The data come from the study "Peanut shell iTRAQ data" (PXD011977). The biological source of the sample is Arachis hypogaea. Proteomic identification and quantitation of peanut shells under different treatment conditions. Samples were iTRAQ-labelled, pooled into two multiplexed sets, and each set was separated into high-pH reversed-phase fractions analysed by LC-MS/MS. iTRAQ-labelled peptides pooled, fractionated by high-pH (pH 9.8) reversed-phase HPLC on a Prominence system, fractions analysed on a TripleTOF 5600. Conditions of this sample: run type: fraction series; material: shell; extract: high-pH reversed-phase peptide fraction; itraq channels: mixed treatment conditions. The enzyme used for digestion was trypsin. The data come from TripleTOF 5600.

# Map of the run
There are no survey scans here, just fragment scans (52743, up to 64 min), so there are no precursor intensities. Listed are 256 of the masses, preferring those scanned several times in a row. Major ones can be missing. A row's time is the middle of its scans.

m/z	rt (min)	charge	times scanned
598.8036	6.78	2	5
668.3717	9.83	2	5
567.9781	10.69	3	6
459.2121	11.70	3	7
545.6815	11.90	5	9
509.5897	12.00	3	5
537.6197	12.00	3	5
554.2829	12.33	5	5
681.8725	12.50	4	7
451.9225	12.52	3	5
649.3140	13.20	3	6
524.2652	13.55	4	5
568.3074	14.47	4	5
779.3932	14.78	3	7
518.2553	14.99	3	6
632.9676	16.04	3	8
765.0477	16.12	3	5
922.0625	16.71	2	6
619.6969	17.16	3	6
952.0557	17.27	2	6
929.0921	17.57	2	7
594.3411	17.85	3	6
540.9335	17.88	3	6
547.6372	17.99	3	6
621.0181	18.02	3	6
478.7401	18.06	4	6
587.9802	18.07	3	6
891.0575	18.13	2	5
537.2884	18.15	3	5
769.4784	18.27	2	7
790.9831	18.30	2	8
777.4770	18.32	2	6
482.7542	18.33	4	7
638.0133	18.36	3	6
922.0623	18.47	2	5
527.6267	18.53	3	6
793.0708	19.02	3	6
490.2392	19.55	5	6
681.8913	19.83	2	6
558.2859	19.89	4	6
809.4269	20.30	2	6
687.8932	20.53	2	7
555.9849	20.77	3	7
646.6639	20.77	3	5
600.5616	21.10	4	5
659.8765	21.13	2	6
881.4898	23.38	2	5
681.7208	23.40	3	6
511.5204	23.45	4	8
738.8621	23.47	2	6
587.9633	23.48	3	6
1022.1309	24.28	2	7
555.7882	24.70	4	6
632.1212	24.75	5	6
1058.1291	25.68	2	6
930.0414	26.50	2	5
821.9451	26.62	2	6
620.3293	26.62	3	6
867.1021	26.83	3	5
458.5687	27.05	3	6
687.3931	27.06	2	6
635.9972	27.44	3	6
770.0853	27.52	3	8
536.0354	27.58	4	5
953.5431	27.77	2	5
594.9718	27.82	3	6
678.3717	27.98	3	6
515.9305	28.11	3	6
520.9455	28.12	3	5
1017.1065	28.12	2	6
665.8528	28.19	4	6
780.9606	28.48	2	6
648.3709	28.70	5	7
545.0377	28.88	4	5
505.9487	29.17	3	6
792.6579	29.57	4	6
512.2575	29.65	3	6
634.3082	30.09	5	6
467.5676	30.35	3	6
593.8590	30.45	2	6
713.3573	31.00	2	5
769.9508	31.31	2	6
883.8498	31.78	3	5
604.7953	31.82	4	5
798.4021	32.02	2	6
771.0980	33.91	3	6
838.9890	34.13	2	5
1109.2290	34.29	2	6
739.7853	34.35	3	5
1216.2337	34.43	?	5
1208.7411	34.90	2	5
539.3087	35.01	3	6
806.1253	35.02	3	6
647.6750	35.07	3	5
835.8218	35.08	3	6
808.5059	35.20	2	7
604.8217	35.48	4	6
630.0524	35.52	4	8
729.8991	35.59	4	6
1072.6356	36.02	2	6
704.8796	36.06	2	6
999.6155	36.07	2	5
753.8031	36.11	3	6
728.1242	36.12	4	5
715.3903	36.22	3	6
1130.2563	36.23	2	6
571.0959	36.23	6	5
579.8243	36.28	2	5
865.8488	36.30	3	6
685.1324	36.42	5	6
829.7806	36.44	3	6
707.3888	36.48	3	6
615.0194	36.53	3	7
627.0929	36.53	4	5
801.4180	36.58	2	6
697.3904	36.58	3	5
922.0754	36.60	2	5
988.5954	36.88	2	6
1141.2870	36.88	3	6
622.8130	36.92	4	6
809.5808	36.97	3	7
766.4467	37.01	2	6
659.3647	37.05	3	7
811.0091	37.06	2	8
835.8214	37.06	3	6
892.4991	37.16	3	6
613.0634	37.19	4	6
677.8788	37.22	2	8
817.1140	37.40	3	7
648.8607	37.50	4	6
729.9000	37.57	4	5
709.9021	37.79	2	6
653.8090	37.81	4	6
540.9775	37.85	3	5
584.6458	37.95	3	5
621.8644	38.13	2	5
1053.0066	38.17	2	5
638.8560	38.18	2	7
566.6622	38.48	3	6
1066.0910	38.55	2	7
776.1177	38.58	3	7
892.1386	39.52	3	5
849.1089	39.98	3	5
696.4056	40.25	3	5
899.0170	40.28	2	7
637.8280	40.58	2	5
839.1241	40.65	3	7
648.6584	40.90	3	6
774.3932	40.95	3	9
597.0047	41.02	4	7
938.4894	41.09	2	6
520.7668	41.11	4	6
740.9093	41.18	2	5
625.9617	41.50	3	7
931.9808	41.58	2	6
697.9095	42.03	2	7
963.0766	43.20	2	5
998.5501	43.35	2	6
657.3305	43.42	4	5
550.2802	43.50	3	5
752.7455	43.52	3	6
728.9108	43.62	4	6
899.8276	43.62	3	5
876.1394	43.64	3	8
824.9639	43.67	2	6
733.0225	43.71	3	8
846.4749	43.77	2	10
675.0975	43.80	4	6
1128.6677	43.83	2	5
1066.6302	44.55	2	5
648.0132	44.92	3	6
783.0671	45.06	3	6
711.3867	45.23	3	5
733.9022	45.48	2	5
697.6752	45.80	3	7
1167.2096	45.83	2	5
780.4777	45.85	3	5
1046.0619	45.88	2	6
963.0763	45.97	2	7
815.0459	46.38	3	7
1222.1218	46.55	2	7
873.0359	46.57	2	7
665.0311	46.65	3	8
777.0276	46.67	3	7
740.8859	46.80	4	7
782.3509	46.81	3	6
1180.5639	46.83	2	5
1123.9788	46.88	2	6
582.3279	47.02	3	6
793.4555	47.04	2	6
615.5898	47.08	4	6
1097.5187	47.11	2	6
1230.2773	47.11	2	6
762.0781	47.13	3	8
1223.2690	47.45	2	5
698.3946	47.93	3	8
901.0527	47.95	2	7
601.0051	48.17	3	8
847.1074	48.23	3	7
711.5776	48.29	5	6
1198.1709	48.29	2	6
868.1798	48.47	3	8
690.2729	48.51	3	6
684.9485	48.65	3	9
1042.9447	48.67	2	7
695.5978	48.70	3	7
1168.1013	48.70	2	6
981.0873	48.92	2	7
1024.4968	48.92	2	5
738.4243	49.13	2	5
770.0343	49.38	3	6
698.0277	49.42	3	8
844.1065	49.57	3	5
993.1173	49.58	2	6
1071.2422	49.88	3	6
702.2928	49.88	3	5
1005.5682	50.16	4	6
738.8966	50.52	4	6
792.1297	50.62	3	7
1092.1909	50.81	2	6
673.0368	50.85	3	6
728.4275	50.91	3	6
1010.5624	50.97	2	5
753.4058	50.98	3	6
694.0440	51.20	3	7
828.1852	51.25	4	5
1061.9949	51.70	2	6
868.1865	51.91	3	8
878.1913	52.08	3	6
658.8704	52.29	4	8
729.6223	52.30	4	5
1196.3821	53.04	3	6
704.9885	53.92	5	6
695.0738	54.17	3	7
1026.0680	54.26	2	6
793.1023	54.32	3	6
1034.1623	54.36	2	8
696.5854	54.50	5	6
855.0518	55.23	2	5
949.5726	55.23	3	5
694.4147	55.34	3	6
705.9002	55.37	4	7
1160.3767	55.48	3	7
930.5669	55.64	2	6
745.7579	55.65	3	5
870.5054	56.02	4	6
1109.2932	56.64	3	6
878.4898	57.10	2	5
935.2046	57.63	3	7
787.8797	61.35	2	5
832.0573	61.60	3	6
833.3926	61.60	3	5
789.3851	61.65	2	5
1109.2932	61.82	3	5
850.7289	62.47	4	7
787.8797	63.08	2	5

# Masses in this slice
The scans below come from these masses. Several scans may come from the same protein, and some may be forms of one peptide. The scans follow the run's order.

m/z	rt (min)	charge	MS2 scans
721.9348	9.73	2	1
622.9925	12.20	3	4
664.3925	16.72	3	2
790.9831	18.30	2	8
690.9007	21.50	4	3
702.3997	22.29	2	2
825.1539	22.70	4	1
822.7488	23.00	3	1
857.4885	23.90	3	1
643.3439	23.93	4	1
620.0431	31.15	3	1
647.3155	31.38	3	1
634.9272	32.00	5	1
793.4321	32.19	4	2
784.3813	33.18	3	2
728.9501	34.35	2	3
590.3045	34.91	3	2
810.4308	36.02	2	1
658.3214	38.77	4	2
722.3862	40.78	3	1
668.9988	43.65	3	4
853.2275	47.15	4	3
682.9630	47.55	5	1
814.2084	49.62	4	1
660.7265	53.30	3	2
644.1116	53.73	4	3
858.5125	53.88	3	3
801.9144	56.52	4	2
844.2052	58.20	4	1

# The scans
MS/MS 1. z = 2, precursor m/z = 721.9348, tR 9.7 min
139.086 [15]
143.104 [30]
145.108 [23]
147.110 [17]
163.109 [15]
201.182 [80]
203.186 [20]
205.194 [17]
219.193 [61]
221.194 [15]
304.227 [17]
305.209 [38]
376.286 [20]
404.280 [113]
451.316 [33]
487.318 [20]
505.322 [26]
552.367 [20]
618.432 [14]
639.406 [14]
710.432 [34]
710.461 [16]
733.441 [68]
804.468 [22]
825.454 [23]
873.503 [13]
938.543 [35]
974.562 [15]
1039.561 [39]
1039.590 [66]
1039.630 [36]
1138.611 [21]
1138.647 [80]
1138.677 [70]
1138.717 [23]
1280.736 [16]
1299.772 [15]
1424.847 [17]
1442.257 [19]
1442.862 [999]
Ions assigned: y(1) = 451.32, y(2) = 552.37, y(3) = 639.41, y(4) = 710.43, y(5) = 825.45, y(6) = 938.54, y(7) = 1039.59, b(1) = 404.28, b(2) = 505.32, b(4) = 733.44, b(5) = 804.47, b(2)-H2O = 487.32, b(6)-H2O = 873.50, b(7)-H2O = 974.56, a(1) = 376.29, prec = 1442.86, tag ion = 305.21
Possible identities: {"(itraq8)-VTLDASTK(itraq8)": "99%"}

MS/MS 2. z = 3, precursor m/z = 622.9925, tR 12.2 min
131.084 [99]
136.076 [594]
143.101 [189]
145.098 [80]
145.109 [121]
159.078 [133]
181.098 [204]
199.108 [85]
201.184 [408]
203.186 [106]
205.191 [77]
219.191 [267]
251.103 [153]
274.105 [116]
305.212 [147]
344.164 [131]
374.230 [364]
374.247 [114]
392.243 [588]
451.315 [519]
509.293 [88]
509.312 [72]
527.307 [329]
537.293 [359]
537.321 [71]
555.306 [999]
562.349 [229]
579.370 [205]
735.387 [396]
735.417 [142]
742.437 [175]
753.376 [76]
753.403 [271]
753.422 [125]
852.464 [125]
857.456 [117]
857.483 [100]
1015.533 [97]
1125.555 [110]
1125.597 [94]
Ions assigned: y(1) = 451.32, y(2) = 579.37, y(3) = 742.44, y(4) = 857.46, y(6) = 1015.53, b(1) = 392.24, b(2) = 555.31, b(4) = 753.40, b(5) = 852.46, b(8) = 1125.56, y(2)-NH3 = 562.35, b(2)-H2O = 537.29, b(4)-H2O = 735.39, a(2) = 527.31, internal PT = 199.11, imm. Y = 136.08, tag ion = 305.21
Possible identities: {"(itraq8)-SYPTVSADYQK(itraq8)": "99%"}

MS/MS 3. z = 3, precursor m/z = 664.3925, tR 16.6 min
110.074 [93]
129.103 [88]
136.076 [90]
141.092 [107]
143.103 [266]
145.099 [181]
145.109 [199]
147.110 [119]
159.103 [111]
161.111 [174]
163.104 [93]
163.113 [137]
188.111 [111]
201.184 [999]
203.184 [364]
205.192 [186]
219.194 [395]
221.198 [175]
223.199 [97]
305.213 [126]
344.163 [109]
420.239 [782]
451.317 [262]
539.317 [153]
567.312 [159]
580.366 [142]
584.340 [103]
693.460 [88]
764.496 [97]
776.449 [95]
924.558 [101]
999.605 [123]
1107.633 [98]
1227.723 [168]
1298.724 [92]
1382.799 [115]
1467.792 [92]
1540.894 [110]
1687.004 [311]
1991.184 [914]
Ions assigned: y(1) = 451.32, y(2) = 580.37, y(4) = 764.50, b(1) = 420.24, b(2) = 567.31, b(3) = 999.61, b(5) = 1227.72, b(8) = 1540.89, a(2) = 539.32, tag ion = 305.21
Possible identities: {"(itraq8)-DFK(itraq8)VEALEK(itraq8)": "99%"}

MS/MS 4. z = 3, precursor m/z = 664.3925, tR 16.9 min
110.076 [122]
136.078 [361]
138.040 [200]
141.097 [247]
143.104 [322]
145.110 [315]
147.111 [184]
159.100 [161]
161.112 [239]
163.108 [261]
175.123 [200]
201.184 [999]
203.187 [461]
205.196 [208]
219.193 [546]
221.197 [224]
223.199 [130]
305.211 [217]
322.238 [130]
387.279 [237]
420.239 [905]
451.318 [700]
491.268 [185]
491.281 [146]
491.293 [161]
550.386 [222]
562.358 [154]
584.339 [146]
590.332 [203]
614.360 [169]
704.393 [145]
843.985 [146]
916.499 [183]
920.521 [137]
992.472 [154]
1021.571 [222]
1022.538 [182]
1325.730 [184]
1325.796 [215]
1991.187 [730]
Ions assigned: y(1) = 451.32, b(1) = 420.24, b(5)++ = 614.36, y(2)-H2O = 562.36, b(3)-H2O++ = 491.29, prec = 1991.19, tag ion = 305.21
Possible identities: {"(itraq8)-DFK(itraq8)VEALEK(itraq8)": "90%"}

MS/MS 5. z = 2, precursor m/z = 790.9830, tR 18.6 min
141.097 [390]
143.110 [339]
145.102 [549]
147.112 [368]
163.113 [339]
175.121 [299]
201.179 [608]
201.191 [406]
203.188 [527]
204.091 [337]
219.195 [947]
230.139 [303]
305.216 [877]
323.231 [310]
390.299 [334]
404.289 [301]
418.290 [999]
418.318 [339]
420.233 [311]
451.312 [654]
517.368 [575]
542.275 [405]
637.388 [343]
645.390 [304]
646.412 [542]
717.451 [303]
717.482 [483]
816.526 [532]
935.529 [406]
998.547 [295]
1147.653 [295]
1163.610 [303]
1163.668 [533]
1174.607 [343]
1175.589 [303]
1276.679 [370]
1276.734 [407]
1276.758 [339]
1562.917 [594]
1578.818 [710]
Ions assigned: y(3) = 637.39, y(8) = 1163.67, b(2) = 517.37, b(3) = 646.41, b(4) = 717.45, b(5) = 816.53, tag ion = 305.22
Possible identities: {"(itraq8)-IVEAVQGEK(itraq8)": "99%"}

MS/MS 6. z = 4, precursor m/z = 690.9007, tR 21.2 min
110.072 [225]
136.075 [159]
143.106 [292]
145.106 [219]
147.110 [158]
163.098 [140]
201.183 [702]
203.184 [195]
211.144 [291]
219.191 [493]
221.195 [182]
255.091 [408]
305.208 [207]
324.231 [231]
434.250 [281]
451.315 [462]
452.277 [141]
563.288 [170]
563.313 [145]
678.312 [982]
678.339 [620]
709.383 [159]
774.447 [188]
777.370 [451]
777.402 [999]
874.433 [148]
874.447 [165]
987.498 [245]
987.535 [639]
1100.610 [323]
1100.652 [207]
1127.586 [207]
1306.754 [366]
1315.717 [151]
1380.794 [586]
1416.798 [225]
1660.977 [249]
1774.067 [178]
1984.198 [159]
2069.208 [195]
Ions assigned: y(1) = 451.32, y(6) = 1306.75, y(8)++ = 774.45, y(9) = 1660.98, y(10) = 1774.07, y(12) = 1984.20, b(1) = 434.25, b(2) = 563.29, b(3) = 678.31, b(4) = 777.40, b(5) = 874.45, b(6) = 987.54, b(7) = 1100.61, y(7)-H2O = 1416.80, prec++ = 1380.79, internal PL = 211.14, imm. H = 110.07, tag ion = 305.21
Possible identities: {"(itraq8)-EEDVPLIIIQHNDGK(itraq8)K(itraq8)": "99%"}

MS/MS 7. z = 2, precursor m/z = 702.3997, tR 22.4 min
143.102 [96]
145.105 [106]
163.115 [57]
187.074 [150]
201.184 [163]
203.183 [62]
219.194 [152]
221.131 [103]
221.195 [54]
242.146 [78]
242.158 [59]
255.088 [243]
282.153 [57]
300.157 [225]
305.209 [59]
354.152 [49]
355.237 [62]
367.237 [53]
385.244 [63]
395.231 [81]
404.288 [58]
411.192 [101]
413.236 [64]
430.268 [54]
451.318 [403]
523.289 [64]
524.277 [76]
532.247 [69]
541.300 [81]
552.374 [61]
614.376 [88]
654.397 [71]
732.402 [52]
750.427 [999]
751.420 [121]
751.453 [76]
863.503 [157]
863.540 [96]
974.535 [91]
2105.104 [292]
Ions assigned: y(1) = 451.32, y(4) = 750.43, y(5) = 863.50, b(2) = 187.07, b(3) = 300.16, b(4) = 413.24, b(5) = 541.30, b(7) = 751.42, y(6)-NH3 = 974.54, b(4)-H2O = 395.23, b(5)-H2O = 523.29, b(5)-NH3 = 524.28, a(4) = 385.24, tag ion = 305.21
Possible identities: {"EGLLQLPSDK(itraq8)": "99%"}

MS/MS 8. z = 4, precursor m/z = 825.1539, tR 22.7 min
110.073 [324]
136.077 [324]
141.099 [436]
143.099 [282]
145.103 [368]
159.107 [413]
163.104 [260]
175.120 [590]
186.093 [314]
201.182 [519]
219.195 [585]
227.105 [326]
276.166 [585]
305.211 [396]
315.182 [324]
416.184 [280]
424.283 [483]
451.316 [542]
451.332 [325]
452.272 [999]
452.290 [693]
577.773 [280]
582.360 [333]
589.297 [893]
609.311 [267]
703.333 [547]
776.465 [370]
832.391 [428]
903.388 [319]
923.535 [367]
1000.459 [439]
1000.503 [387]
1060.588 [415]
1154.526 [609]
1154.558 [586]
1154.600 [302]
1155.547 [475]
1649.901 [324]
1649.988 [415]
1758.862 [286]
Ions assigned: y(1) = 175.12, y(2) = 276.17, y(5) = 589.30, y(6) = 703.33, y(7) = 832.39, y(9) = 1000.46, y(11) = 1154.56, y(11)++ = 577.77, b(1) = 452.27, b(4) = 776.47, b(5) = 923.54, b(6) = 1060.59, a(1) = 424.28, internal PINFH = 609.31, imm. H = 110.07, tag ion = 305.21
Possible identities: {"(itraq8)-FPINFHPENNENEEQPGPAENPSETR": "90%"}

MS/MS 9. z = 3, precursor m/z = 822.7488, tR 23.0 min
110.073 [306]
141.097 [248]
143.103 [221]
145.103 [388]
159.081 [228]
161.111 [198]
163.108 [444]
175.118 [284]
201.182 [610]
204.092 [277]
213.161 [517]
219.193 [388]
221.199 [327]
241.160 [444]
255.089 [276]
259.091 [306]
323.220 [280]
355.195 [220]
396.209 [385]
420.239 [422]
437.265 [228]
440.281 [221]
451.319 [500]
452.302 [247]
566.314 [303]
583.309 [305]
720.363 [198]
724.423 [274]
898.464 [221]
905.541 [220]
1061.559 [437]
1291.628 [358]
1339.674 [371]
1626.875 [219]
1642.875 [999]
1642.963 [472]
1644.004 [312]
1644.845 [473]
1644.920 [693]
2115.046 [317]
Ions assigned: b(1) = 420.24, b(2) = 583.31, b(3) = 720.36, b(4)++ = 396.21, imm. H = 110.07
Possible identities: {"(itraq8)-DYHAWASGDTSREPLGTGEI": "60%"}

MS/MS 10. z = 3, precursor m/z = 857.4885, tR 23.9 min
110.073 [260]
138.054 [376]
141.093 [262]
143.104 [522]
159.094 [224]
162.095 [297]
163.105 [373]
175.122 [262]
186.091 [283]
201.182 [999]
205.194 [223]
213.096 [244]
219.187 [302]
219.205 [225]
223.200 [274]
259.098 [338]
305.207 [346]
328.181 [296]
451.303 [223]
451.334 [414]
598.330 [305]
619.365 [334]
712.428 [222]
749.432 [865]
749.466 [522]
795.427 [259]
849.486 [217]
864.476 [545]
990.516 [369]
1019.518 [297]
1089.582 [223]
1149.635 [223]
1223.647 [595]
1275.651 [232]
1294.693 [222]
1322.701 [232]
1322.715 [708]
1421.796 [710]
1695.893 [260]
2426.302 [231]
Ions assigned: y(4) = 749.43, y(5) = 864.48, y(7) = 1149.64, b(8) = 1223.65, b(9) = 1322.72, b(10) = 1421.80, b(11)-H2O++ = 795.43, imm. W = 159.09
Possible identities: {"(itraq8)-YGPNRPYAVVWVDPSNK(itraq8)": "90%"}

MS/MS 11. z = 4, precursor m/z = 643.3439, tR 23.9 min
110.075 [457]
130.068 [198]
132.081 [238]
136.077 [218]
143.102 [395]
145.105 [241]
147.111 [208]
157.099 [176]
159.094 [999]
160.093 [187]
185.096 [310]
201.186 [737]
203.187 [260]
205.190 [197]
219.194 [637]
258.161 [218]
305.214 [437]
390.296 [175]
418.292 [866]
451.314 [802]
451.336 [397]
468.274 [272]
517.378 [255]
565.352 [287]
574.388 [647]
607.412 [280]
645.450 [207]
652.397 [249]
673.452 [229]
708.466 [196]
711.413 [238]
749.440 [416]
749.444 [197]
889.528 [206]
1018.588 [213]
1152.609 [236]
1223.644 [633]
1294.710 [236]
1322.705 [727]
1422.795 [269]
The same neutral mass as scan 10, at another charge and at about the same time. The peaks in common include that scan's b(8), b(9) and y(4).
Ions assigned: y(1) = 451.31, y(2) = 565.35, y(3) = 652.40, y(4) = 749.44, b(1) = 468.27, b(7) = 1152.61, b(8) = 1223.64, b(9) = 1322.71, a(9) = 1294.71, imm. Y = 136.08, imm. W = 159.09, tag ion = 305.21
Possible identities: {"(itraq8)-YGPNRPYAVVWVDPSNK(itraq8)": "99%"}

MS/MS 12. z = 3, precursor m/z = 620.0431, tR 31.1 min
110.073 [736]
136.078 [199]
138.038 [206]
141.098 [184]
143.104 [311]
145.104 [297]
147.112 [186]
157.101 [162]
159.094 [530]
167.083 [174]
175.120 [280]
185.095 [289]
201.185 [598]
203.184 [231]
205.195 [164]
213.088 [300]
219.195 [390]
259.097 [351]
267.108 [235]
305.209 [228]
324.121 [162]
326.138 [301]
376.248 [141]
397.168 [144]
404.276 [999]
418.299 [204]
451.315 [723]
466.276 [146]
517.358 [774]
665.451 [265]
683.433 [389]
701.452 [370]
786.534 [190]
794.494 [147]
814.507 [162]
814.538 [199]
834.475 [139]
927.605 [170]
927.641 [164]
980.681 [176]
Ions assigned: y(1) = 451.32, y(3) = 665.45, y(4) = 794.49, y(5)++ = 466.28, b(1) = 404.28, b(2) = 517.36, b(4) = 701.45, b(5) = 814.54, b(6) = 927.61, b(4)-H2O = 683.43, a(5) = 786.53, internal HE = 267.11, imm. H = 110.07, tag ion = 305.21
Possible identities: {"(itraq8)-VLPSIIHETLK(itraq8)": "99%"}

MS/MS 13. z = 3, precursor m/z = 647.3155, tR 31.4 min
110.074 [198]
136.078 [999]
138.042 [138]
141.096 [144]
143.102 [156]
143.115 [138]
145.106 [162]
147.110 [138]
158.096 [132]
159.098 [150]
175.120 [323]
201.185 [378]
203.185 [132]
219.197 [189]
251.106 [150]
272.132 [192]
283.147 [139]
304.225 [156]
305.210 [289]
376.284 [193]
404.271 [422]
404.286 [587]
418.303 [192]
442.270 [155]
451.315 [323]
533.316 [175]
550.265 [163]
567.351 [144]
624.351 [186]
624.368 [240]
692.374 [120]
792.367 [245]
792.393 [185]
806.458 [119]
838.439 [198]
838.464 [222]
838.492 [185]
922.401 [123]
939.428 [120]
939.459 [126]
Ions assigned: y(1) = 175.12, y(4) = 550.27, y(6) = 792.37, y(7) = 939.43, b(1) = 404.29, b(2) = 567.35, b(3) = 624.37, b(5) = 838.46, y(2)-NH3 = 272.13, y(7)-NH3 = 922.40, a(1) = 376.28, imm. Y = 136.08
Possible identities: {"(itraq8)-VYGVDYFNQNFNR": "99%"}

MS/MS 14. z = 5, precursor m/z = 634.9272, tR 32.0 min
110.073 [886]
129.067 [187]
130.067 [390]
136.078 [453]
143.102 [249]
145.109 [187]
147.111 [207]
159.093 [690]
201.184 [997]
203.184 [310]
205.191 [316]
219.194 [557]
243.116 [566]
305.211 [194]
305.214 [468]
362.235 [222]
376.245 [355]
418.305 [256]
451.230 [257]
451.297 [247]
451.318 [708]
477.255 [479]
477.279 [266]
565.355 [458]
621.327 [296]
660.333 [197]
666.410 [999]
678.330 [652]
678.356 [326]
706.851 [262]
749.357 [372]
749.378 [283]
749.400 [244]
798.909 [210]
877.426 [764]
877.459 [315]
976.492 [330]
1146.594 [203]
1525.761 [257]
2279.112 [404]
Ions assigned: y(1) = 451.32, y(2) = 565.36, y(3) = 666.41, b(1) = 362.24, b(2) = 477.26, b(5) = 678.33, b(6) = 749.38, b(7) = 877.43, b(8) = 976.49, b(10) = 1146.59, b(12)++ = 706.85, b(13) = 1525.76, b(14)++ = 798.91, b(20) = 2279.11, b(5)-H2O = 660.33, imm. H = 110.07, imm. W = 159.09, tag ion = 305.21
Possible identities: {"(itraq8)-GDGSGAQVVAHELAHSWTGNLITNK(itraq8)": "99%"}

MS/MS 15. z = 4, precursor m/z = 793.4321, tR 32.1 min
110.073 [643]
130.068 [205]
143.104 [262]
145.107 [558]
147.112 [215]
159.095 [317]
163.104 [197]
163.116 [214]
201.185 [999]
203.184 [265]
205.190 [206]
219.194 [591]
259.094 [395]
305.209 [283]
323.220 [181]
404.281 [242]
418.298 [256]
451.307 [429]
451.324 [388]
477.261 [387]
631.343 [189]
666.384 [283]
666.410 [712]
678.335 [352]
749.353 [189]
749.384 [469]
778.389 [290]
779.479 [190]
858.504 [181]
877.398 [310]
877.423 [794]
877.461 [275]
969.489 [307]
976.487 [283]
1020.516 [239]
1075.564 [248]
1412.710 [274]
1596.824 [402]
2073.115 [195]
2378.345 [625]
Same neutral mass as scan 14, in a different charge state and at about the same time. Shared peaks include that scan's b(2), b(5), b(6), b(7), b(8), y(1) and y(3).
Ions assigned: y(1) = 451.32, y(3) = 666.41, y(4) = 779.48, b(2) = 477.26, b(5) = 678.34, b(6) = 749.38, b(7) = 877.42, b(8) = 976.49, b(9) = 1075.56, b(12) = 1412.71, b(14) = 1596.82, imm. H = 110.07
Possible identities: {"(itraq8)-GDGSGAQVVAHELAHSWTGNLITNK(itraq8)": "90%"}

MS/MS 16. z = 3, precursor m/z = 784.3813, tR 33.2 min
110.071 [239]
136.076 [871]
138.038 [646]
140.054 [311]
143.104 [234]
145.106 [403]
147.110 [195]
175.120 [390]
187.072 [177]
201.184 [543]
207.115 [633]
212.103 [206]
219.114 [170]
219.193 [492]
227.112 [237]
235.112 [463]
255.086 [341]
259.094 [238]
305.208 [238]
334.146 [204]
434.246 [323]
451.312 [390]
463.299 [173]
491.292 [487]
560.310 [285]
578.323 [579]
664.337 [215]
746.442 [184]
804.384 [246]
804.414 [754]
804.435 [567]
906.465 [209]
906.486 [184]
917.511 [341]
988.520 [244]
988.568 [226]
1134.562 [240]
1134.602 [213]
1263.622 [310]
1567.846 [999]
Ions assigned: y(1) = 451.31, b(2) = 235.11, a(2) = 207.12, imm. H = 110.07, imm. Y = 136.08
Possible identities: {"YAADEDAFFADYAEAHLK(itraq8)": "55%"}

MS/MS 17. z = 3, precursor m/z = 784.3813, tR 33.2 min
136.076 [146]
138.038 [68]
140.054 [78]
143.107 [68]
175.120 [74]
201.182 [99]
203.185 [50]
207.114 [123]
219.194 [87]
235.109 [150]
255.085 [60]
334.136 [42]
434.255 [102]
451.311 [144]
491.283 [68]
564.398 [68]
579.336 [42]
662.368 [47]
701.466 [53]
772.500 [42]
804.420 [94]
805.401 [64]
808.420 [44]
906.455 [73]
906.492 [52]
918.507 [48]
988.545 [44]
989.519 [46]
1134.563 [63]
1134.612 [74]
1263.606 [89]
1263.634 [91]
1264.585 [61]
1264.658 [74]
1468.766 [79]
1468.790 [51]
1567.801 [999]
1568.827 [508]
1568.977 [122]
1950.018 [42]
Ions assigned: y(1) = 451.31, y(2) = 564.40, y(3) = 701.47, y(4) = 772.50, y(10) = 1468.77, y(11)++ = 808.42, b(2) = 235.11, a(2) = 207.11, imm. Y = 136.08
Possible identities: {"YAADEDAFFADYAEAHLK(itraq8)": "90%"}

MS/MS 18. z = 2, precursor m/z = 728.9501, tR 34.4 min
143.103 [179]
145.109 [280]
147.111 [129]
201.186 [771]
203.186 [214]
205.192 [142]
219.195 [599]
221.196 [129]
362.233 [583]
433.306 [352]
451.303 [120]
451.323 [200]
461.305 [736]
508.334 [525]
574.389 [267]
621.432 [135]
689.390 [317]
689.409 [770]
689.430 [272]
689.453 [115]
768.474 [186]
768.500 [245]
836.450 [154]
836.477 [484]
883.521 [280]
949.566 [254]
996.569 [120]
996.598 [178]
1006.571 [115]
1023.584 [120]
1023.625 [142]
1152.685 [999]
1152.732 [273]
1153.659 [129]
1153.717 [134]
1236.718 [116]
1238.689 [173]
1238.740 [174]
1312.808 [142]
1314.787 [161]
Ions assigned: y(1) = 451.32, y(2) = 508.33, y(3) = 621.43, y(4) = 768.50, y(5) = 883.52, y(6) = 996.60, b(1) = 362.23, b(2) = 461.31, b(3) = 574.39, b(4) = 689.41, b(5) = 836.48, b(6) = 949.57, b(7) = 1006.57, a(2) = 433.31
Possible identities: {"(itraq8)-GVLDFLGK(itraq8)": "99%"}

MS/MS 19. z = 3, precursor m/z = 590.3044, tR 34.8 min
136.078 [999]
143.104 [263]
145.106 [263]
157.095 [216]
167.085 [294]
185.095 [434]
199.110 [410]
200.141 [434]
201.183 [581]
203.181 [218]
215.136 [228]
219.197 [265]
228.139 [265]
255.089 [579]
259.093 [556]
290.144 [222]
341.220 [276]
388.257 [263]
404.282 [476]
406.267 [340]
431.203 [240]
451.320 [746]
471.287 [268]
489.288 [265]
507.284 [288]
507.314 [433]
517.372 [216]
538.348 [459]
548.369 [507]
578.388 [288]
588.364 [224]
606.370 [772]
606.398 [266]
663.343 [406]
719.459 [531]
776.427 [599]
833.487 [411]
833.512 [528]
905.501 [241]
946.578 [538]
Ions assigned: b(1) = 406.27, b(2) = 507.31, b(3) = 606.37, b(4) = 719.46, b(5) = 833.51, b(6) = 946.58, b(2)-H2O = 489.29, b(3)-H2O = 588.36, a(3) = 578.39, internal INL = 341.22, imm. Y = 136.08
Possible identities: {"(itraq8)-TTVINLPAPSYTMG": "90%"}

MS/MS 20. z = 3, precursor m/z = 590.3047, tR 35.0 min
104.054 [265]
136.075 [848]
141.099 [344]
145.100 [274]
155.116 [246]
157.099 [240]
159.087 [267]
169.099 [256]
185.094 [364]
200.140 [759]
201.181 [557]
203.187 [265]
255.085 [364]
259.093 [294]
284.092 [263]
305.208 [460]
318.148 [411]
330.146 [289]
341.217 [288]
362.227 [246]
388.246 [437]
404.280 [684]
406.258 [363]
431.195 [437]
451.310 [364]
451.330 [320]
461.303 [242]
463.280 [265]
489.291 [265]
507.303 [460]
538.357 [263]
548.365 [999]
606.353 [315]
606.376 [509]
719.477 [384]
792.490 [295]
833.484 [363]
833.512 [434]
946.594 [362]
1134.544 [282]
Same precursor as scan 19 and at about the same time. Shared peaks include that scan's b(1), b(2), b(3), b(5) and b(6).
Ions assigned: b(1) = 406.26, b(2) = 507.30, b(3) = 606.38, b(5) = 833.51, b(6) = 946.59, b(2)-H2O = 489.29, internal INL = 341.22, imm. M = 104.05, imm. Y = 136.08
Possible identities: {"(itraq8)-TTVINLPAPSYTMG": "90%"}

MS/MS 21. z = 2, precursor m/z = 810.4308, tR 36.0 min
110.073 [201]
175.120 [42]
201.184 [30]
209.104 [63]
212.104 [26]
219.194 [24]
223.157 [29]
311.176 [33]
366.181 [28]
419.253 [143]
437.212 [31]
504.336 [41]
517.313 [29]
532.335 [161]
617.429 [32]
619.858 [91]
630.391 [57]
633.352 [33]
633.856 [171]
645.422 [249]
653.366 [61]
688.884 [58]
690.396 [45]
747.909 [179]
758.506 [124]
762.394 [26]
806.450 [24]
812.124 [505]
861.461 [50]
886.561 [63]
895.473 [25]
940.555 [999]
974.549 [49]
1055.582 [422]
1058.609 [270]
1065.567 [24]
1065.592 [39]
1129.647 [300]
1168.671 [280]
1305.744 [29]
Ions assigned: none
Possible identities: unassigned

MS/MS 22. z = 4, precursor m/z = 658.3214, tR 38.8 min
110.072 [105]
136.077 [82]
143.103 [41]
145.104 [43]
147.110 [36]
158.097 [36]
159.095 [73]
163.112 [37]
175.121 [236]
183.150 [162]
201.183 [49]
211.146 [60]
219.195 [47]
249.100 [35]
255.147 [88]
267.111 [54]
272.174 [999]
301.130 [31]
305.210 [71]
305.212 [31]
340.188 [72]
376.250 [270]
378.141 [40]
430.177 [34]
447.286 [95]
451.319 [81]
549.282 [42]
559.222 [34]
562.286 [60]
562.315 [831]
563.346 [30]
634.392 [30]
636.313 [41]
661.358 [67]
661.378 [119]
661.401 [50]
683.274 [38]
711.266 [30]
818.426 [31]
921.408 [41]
Ions assigned: y(1) = 175.12, y(2) = 272.17, b(1) = 376.25, b(2) = 447.29, b(3) = 562.32, b(4) = 661.38, y(2)-NH3 = 255.15, internal PI-CO = 183.15, internal PI = 211.15, internal EH-H2O = 249.10, internal EH = 267.11, internal HY = 301.13, internal PIE = 340.19, imm. H = 110.07, imm. Y = 136.08, imm. W = 159.10, tag ion = 305.21
Possible identities: {"(itraq8)-AADVPIEWEEHYVGTEIDPR": "90%"}

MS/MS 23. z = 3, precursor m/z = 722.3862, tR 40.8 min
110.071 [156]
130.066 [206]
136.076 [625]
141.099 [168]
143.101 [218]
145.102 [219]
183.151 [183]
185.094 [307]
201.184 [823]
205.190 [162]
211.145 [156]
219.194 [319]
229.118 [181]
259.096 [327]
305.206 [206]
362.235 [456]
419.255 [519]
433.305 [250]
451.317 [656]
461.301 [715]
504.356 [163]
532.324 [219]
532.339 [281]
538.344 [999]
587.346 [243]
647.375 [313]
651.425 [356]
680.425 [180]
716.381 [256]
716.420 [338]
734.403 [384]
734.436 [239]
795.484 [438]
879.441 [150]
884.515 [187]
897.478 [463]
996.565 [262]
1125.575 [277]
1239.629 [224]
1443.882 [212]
Ions assigned: y(1) = 451.32, y(2) = 538.34, y(3) = 651.43, y(5) = 795.48, y(11)++ = 716.38, b(1) = 362.24, b(2) = 461.30, b(3) = 647.38, b(4) = 734.40, b(5) = 897.48, b(6) = 996.57, b(7) = 1125.58, b(9) = 1239.63, a(2) = 433.31, internal VE = 229.12, imm. Y = 136.08
Possible identities: {"(itraq8)-GVWSYVEGGMGSISK(itraq8)": "99%"}

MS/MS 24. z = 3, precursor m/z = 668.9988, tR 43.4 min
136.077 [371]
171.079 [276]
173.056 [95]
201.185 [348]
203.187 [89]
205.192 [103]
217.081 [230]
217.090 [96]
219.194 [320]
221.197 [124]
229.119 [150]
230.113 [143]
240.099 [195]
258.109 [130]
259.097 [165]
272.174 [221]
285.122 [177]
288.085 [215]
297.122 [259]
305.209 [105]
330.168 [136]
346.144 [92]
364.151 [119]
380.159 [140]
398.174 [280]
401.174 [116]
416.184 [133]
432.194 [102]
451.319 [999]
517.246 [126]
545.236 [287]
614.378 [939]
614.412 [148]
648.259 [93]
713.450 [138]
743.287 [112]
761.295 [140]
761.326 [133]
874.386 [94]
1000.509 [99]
Ions assigned: y(1) = 451.32, y(2) = 614.38, y(3) = 713.45, y(6) = 1000.51, b(2) = 171.08, b(3) = 258.11, b(5) = 416.18, b(3)-H2O = 240.10, b(4)-H2O = 297.12, b(5)-H2O = 398.17, b(6)-H2O = 545.24, b(8)-H2O = 761.30, b(9)-H2O = 874.39, a(3) = 230.11, internal DG = 173.06, internal SE = 217.08, internal ID = 229.12, internal DGD = 288.09, internal SEI = 330.17, internal FSE = 364.15, imm. Y = 136.08
Possible identities: {"(ac)-AGSGTFSEIIDGDVYK(itraq8)": "90%"}

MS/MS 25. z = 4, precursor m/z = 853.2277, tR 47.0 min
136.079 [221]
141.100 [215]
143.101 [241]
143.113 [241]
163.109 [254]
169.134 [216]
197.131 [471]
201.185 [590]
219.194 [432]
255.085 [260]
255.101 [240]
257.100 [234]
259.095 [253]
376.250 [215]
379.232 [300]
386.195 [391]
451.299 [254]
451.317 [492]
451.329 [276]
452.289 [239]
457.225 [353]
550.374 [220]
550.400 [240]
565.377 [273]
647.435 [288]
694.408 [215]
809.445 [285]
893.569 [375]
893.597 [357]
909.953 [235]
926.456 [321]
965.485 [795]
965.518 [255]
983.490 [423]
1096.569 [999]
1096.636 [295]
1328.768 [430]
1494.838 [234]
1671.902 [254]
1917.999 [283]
Ions assigned: y(1) = 451.32, y(5) = 893.57, y(9) = 1328.77, y(12) = 1671.90, y(14) = 1918.00, b(1) = 452.29, b(3) = 694.41, b(4) = 809.45, b(6) = 983.49, b(7) = 1096.57, b(6)-H2O = 965.49
Possible identities: {"(itraq8)-FIEDSSIPVVTVFNNDPSNHPFVVK(itraq8)": "90%"}

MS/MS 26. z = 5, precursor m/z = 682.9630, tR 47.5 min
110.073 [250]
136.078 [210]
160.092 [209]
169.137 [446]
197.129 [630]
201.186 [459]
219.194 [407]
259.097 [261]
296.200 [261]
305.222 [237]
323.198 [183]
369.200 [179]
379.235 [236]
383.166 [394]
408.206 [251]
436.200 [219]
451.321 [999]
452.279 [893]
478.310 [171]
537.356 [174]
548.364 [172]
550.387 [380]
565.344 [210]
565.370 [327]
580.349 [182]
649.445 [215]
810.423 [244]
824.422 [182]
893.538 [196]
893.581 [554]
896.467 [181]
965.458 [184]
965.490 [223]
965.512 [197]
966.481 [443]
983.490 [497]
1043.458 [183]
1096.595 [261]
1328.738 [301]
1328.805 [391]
Ions assigned: y(1) = 451.32, y(2) = 550.39, y(3) = 649.45, y(5) = 893.58, y(9) = 1328.74, b(1) = 452.28, b(2) = 565.37, b(5) = 896.47, b(6) = 983.49, b(7) = 1096.60, b(6)-H2O = 965.49, internal PV = 197.13, internal PVV = 296.20, imm. H = 110.07
Possible identities: {"(itraq8)-FIEDSSIPVVTVFNNDPSNHPFVVK(itraq8) picked at isotope +1": "25%", "(itraq8)-FIEDSSIPVVTVFNN(deam)DPSNHPFVVK(itraq8)": "20%", "(itraq8)-FIEDSSIPVVTVFN(deam)NDPSNHPFVVK(itraq8)": "20%", "(itraq8)-FIEDSSIPVVTVFNNDPSN(deam)HPFVVK(itraq8)": "20%"}

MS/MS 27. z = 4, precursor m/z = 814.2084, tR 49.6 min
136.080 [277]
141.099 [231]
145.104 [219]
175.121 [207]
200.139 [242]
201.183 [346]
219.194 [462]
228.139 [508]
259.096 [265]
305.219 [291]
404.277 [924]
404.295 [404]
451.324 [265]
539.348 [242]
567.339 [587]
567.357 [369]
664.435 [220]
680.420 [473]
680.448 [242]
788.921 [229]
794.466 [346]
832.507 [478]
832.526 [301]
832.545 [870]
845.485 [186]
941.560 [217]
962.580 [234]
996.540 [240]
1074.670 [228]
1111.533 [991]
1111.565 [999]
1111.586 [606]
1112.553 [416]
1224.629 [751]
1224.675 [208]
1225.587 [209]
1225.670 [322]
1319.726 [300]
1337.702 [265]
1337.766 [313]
Ions assigned: y(1) = 175.12, y(3) = 664.44, y(5) = 832.53, y(7) = 1074.67, y(9) = 1319.73, y(11)++ = 788.92, b(1) = 404.28, b(2) = 567.34, b(3) = 680.42, b(4) = 794.47, b(6) = 996.54, b(7) = 1111.57, b(8) = 1224.63, b(9) = 1337.70, a(2) = 539.35
Possible identities: {"(itraq8)-VYLNSDDLLLNLQEMNLEPAGK(itraq8)R": "99%"}

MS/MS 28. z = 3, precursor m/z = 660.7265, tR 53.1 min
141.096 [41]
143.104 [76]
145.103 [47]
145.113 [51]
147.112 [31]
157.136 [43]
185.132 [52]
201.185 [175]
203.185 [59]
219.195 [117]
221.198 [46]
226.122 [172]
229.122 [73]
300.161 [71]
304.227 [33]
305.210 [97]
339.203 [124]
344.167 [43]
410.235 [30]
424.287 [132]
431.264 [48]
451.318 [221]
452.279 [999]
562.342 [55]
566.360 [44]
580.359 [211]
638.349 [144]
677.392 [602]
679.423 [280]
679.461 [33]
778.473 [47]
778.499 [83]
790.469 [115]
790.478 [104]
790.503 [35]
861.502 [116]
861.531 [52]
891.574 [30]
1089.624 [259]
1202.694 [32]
Ions assigned: y(1) = 451.32, y(2) = 580.36, y(3) = 679.42, y(4) = 778.50, y(5) = 891.57, b(1) = 452.28, b(3) = 677.39, b(4) = 790.48, b(5) = 861.50, b(7) = 1089.62, b(8) = 1202.69, y(2)-H2O = 562.34, a(1) = 424.29, internal PQI = 339.20, internal PQIALD = 638.35, tag ion = 305.21
Possible identities: {"(itraq8)-FPQIALDLVVEK(itraq8)": "99%"}

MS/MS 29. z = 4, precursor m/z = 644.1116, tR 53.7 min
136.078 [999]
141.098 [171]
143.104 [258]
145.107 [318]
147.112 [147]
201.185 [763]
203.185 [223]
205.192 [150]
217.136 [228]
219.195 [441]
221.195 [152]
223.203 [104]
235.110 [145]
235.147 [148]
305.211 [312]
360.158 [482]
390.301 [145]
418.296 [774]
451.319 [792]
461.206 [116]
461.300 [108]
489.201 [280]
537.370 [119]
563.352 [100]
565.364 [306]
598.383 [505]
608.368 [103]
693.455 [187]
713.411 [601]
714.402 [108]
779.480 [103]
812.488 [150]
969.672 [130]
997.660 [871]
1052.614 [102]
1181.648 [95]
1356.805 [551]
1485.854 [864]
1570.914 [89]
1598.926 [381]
Ions assigned: y(1) = 451.32, y(2) = 598.38, y(3) = 713.41, y(4) = 812.49, b(1) = 418.30, b(2) = 565.36, b(3) = 997.66, b(6) = 1356.81, b(7) = 1485.85, b(8) = 1598.93, a(1) = 390.30, a(2) = 537.37, a(3) = 969.67, imm. Y = 136.08, tag ion = 305.21
Possible identities: {"(itraq8)-LFK(itraq8)PFDELYVDFK(itraq8)": "99%"}

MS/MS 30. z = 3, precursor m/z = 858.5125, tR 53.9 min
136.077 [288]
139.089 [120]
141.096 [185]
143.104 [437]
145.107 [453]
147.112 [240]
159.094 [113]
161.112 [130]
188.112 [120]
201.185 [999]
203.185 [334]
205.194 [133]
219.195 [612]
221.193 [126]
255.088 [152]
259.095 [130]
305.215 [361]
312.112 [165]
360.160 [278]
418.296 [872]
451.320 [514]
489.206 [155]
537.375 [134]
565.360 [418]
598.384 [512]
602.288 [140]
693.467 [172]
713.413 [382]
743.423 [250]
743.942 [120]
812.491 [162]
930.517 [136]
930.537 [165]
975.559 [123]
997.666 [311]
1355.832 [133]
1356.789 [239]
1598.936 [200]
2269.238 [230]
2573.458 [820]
The same neutral mass as scan 29, at another charge and at about the same time. Recurring here: that scan's b(2), b(3), b(6), b(8), y(1), y(2), y(3) and y(4).
Ions assigned: y(1) = 451.32, y(2) = 598.38, y(3) = 713.41, y(4) = 812.49, y(5) = 975.56, b(1) = 418.30, b(2) = 565.36, b(3) = 997.67, b(6) = 1356.79, b(7)++ = 743.42, b(8) = 1598.94, a(2) = 537.38, imm. Y = 136.08, tag ion = 305.22
Possible identities: {"(itraq8)-LFK(itraq8)PFDELYVDFK(itraq8)": "99%"}

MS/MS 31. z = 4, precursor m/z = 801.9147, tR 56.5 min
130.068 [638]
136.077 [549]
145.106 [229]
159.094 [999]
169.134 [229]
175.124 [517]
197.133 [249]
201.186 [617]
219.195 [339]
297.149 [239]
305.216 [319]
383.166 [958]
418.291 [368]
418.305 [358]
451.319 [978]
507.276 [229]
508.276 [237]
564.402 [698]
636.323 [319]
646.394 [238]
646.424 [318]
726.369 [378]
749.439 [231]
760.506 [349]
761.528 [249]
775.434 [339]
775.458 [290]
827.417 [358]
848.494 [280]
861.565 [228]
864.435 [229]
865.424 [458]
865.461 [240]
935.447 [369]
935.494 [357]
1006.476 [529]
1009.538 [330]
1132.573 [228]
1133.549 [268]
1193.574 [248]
Ions assigned: y(6) = 726.37, y(7) = 827.42, y(21)++ = 1133.55, b(1) = 418.29, b(3) = 646.39, b(4) = 775.43, b(6) = 1009.54
Possible identities: {"(itraq8)-LIDEYAPGFSTSVIGYDMLTPPDLER picked at isotope +1": "60%"}

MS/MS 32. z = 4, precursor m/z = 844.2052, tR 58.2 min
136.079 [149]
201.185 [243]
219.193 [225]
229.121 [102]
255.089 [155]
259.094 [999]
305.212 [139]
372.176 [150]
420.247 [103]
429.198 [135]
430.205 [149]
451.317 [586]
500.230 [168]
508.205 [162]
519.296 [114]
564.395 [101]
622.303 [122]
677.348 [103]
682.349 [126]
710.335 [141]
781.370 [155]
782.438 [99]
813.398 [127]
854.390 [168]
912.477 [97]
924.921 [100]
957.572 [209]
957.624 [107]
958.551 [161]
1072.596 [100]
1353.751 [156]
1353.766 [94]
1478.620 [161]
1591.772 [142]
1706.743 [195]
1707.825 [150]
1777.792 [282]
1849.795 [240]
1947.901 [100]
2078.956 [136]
Ions assigned: y(1) = 451.32, y(2) = 564.40, b(1) = 420.25, tag ion = 305.21
Possible identities: {"(itraq8)-DIVEEMGFGALENVPEM(ox)NVSNTLLK(itraq8)": "40%", "(itraq8)-DIVEEM(ox)GFGALENVPEMNVSNTLLK(itraq8)": "20%"}
Same sequence; the site is what is uncertain.

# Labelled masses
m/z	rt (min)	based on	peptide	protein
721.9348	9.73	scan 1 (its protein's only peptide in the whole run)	(itraq8)-VTLDASTK(itraq8)	inositol-phosphate phosphatase (A0A445DJC2) (rests on one peptide)
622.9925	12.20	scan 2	(itraq8)-SYPTVSADYQK(itraq8)	L-ascorbate peroxidase (A0A445E4E5)
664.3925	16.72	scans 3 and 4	(itraq8)-DFK(itraq8)VEALEK(itraq8)	Protein disulfide-isomerase (A0A445C9Y8)
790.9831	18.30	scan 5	(itraq8)-IVEAVQGEK(itraq8)	Leucine aminopeptidase (A0A444XUU8)
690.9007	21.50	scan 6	(itraq8)-EEDVPLIIIQHNDGK(itraq8)K(itraq8)	Protein disulfide-isomerase (A0A445C9Y8)
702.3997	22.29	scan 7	EGLLQLPSDK(itraq8)	L-ascorbate peroxidase (A0A445E4E5)
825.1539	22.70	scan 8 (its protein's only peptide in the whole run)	(itraq8)-FPINFHPENNENEEQPGPAENPSETR	Histone chaperone ASF1B (A0A445BS03) (rests on one peptide)
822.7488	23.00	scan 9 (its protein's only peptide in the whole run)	(itraq8)-DYHAWASGDTSREPLGTGEI (uncertain)	Uncharacterized protein (A0A445CDA4), if the peptide is right (rests on one peptide)
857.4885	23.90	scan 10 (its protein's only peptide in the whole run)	(itraq8)-YGPNRPYAVVWVDPSNK(itraq8)	C2 domain-containing protein (A0A445CZ41) (rests on one peptide)
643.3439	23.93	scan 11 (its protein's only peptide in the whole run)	(itraq8)-YGPNRPYAVVWVDPSNK(itraq8)	C2 domain-containing protein (A0A445CZ41) (rests on one peptide)
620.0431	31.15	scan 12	(itraq8)-VLPSIIHETLK(itraq8)	Prohibitin (A0A445A755)
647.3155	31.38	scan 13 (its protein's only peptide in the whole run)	(itraq8)-VYGVDYFNQNFNR	FAD-binding PCMH-type domain-containing protein (A0A444WNX9) (rests on one peptide)
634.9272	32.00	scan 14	(itraq8)-GDGSGAQVVAHELAHSWTGNLITNK(itraq8)	Leucine aminopeptidase (A0A444XUU8)
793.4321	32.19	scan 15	(itraq8)-GDGSGAQVVAHELAHSWTGNLITNK(itraq8)	Leucine aminopeptidase (A0A444XUU8)
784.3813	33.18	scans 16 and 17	YAADEDAFFADYAEAHLK(itraq8)	L-ascorbate peroxidase (A0A445E4E5)
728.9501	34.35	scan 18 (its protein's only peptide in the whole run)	(itraq8)-GVLDFLGK(itraq8)	Dehydrin (A0A445CFL9) (rests on one peptide)
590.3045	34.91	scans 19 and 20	(itraq8)-TTVINLPAPSYTMG	NADP-dependent glyceraldehyde-3-phosphate dehydrogenase (A0A445CWK8)
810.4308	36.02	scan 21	unknown	-
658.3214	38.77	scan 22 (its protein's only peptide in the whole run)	(itraq8)-AADVPIEWEEHYVGTEIDPR	Isocitrate dehydrogenase [NAD] catalytic subunit 5 (A0A445BPN2) (rests on one peptide)
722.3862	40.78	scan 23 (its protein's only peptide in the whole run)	(itraq8)-GVWSYVEGGMGSISK(itraq8)	Pyridine nucleotide-disulfide oxidoreductase domain-containing protein 2 (A0A444XZL2) (rests on one peptide)
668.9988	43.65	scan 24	(ac)-AGSGTFSEIIDGDVYK(itraq8)	NADP-dependent glyceraldehyde-3-phosphate dehydrogenase (A0A445CWK8)
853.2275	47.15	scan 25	(itraq8)-FIEDSSIPVVTVFNNDPSNHPFVVK(itraq8)	Protein disulfide-isomerase (A0A445C9Y8)
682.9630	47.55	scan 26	(itraq8)-FIEDSSIPVVTVFNNDPSNHPFVVK(itraq8) picked at isotope +1 (modification uncertain)	Protein disulfide-isomerase (A0A445C9Y8)
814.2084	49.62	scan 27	(itraq8)-VYLNSDDLLLNLQEMNLEPAGK(itraq8)R	Prohibitin (A0A445A755)
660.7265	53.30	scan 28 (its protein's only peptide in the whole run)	(itraq8)-FPQIALDLVVEK(itraq8)	C2H2-type domain-containing protein (A0A445BWA0) (rests on one peptide)
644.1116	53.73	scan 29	(itraq8)-LFK(itraq8)PFDELYVDFK(itraq8)	Protein disulfide-isomerase (A0A445C9Y8)
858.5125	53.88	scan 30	(itraq8)-LFK(itraq8)PFDELYVDFK(itraq8)	Protein disulfide-isomerase (A0A445C9Y8)
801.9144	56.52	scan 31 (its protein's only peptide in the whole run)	(itraq8)-LIDEYAPGFSTSVIGYDMLTPPDLER picked at isotope +1 (uncertain)	Pyridine nucleotide-disulfide oxidoreductase domain-containing protein 2 (A0A444XZL2), if the peptide is right (rests on one peptide)
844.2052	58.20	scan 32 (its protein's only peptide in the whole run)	(itraq8)-DIVEEMGFGALENVPEM(ox)NVSNTLLK(itraq8) (only a guess)	Uncharacterized protein (A0A444Z1T4), if the peptide is right (rests on one peptide)

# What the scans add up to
- Scans 2, 7 and 17: 3 peptides of L-ascorbate peroxidase (Ahy_A03g016822, A0A445E4E5). These scans cover residues 4-14, 200-209 and 224-241 of its 357 residues. Scan 16 may belong here too.
- Scans 3, 4, 6, 25, 26, 29 and 30: 4 peptides of Protein disulfide-isomerase (Ahy_A07g033739, A0A445C9Y8). These scans cover residues 219-265 and 325-340 of its 509 residues.
- Scans 5, 14 and 15: 2 peptides of Leucine aminopeptidase (Ahy_B09g099503, A0A444XUU8). These scans cover residues 293-317 and 336-344 of its 609 residues.
- Scans 12 and 27: 2 peptides of Prohibitin (Ahy_B03g067571, A0A445A755). These scans cover residues 126-136 and 265-287 of its 287 residues.
- Scans 19, 20 and 24: 2 peptides of NADP-dependent glyceraldehyde-3-phosphate dehydrogenase (Ahy_A06g030536, A0A445CWK8). These scans cover residues 2-17 and 483-496 of its 496 residues.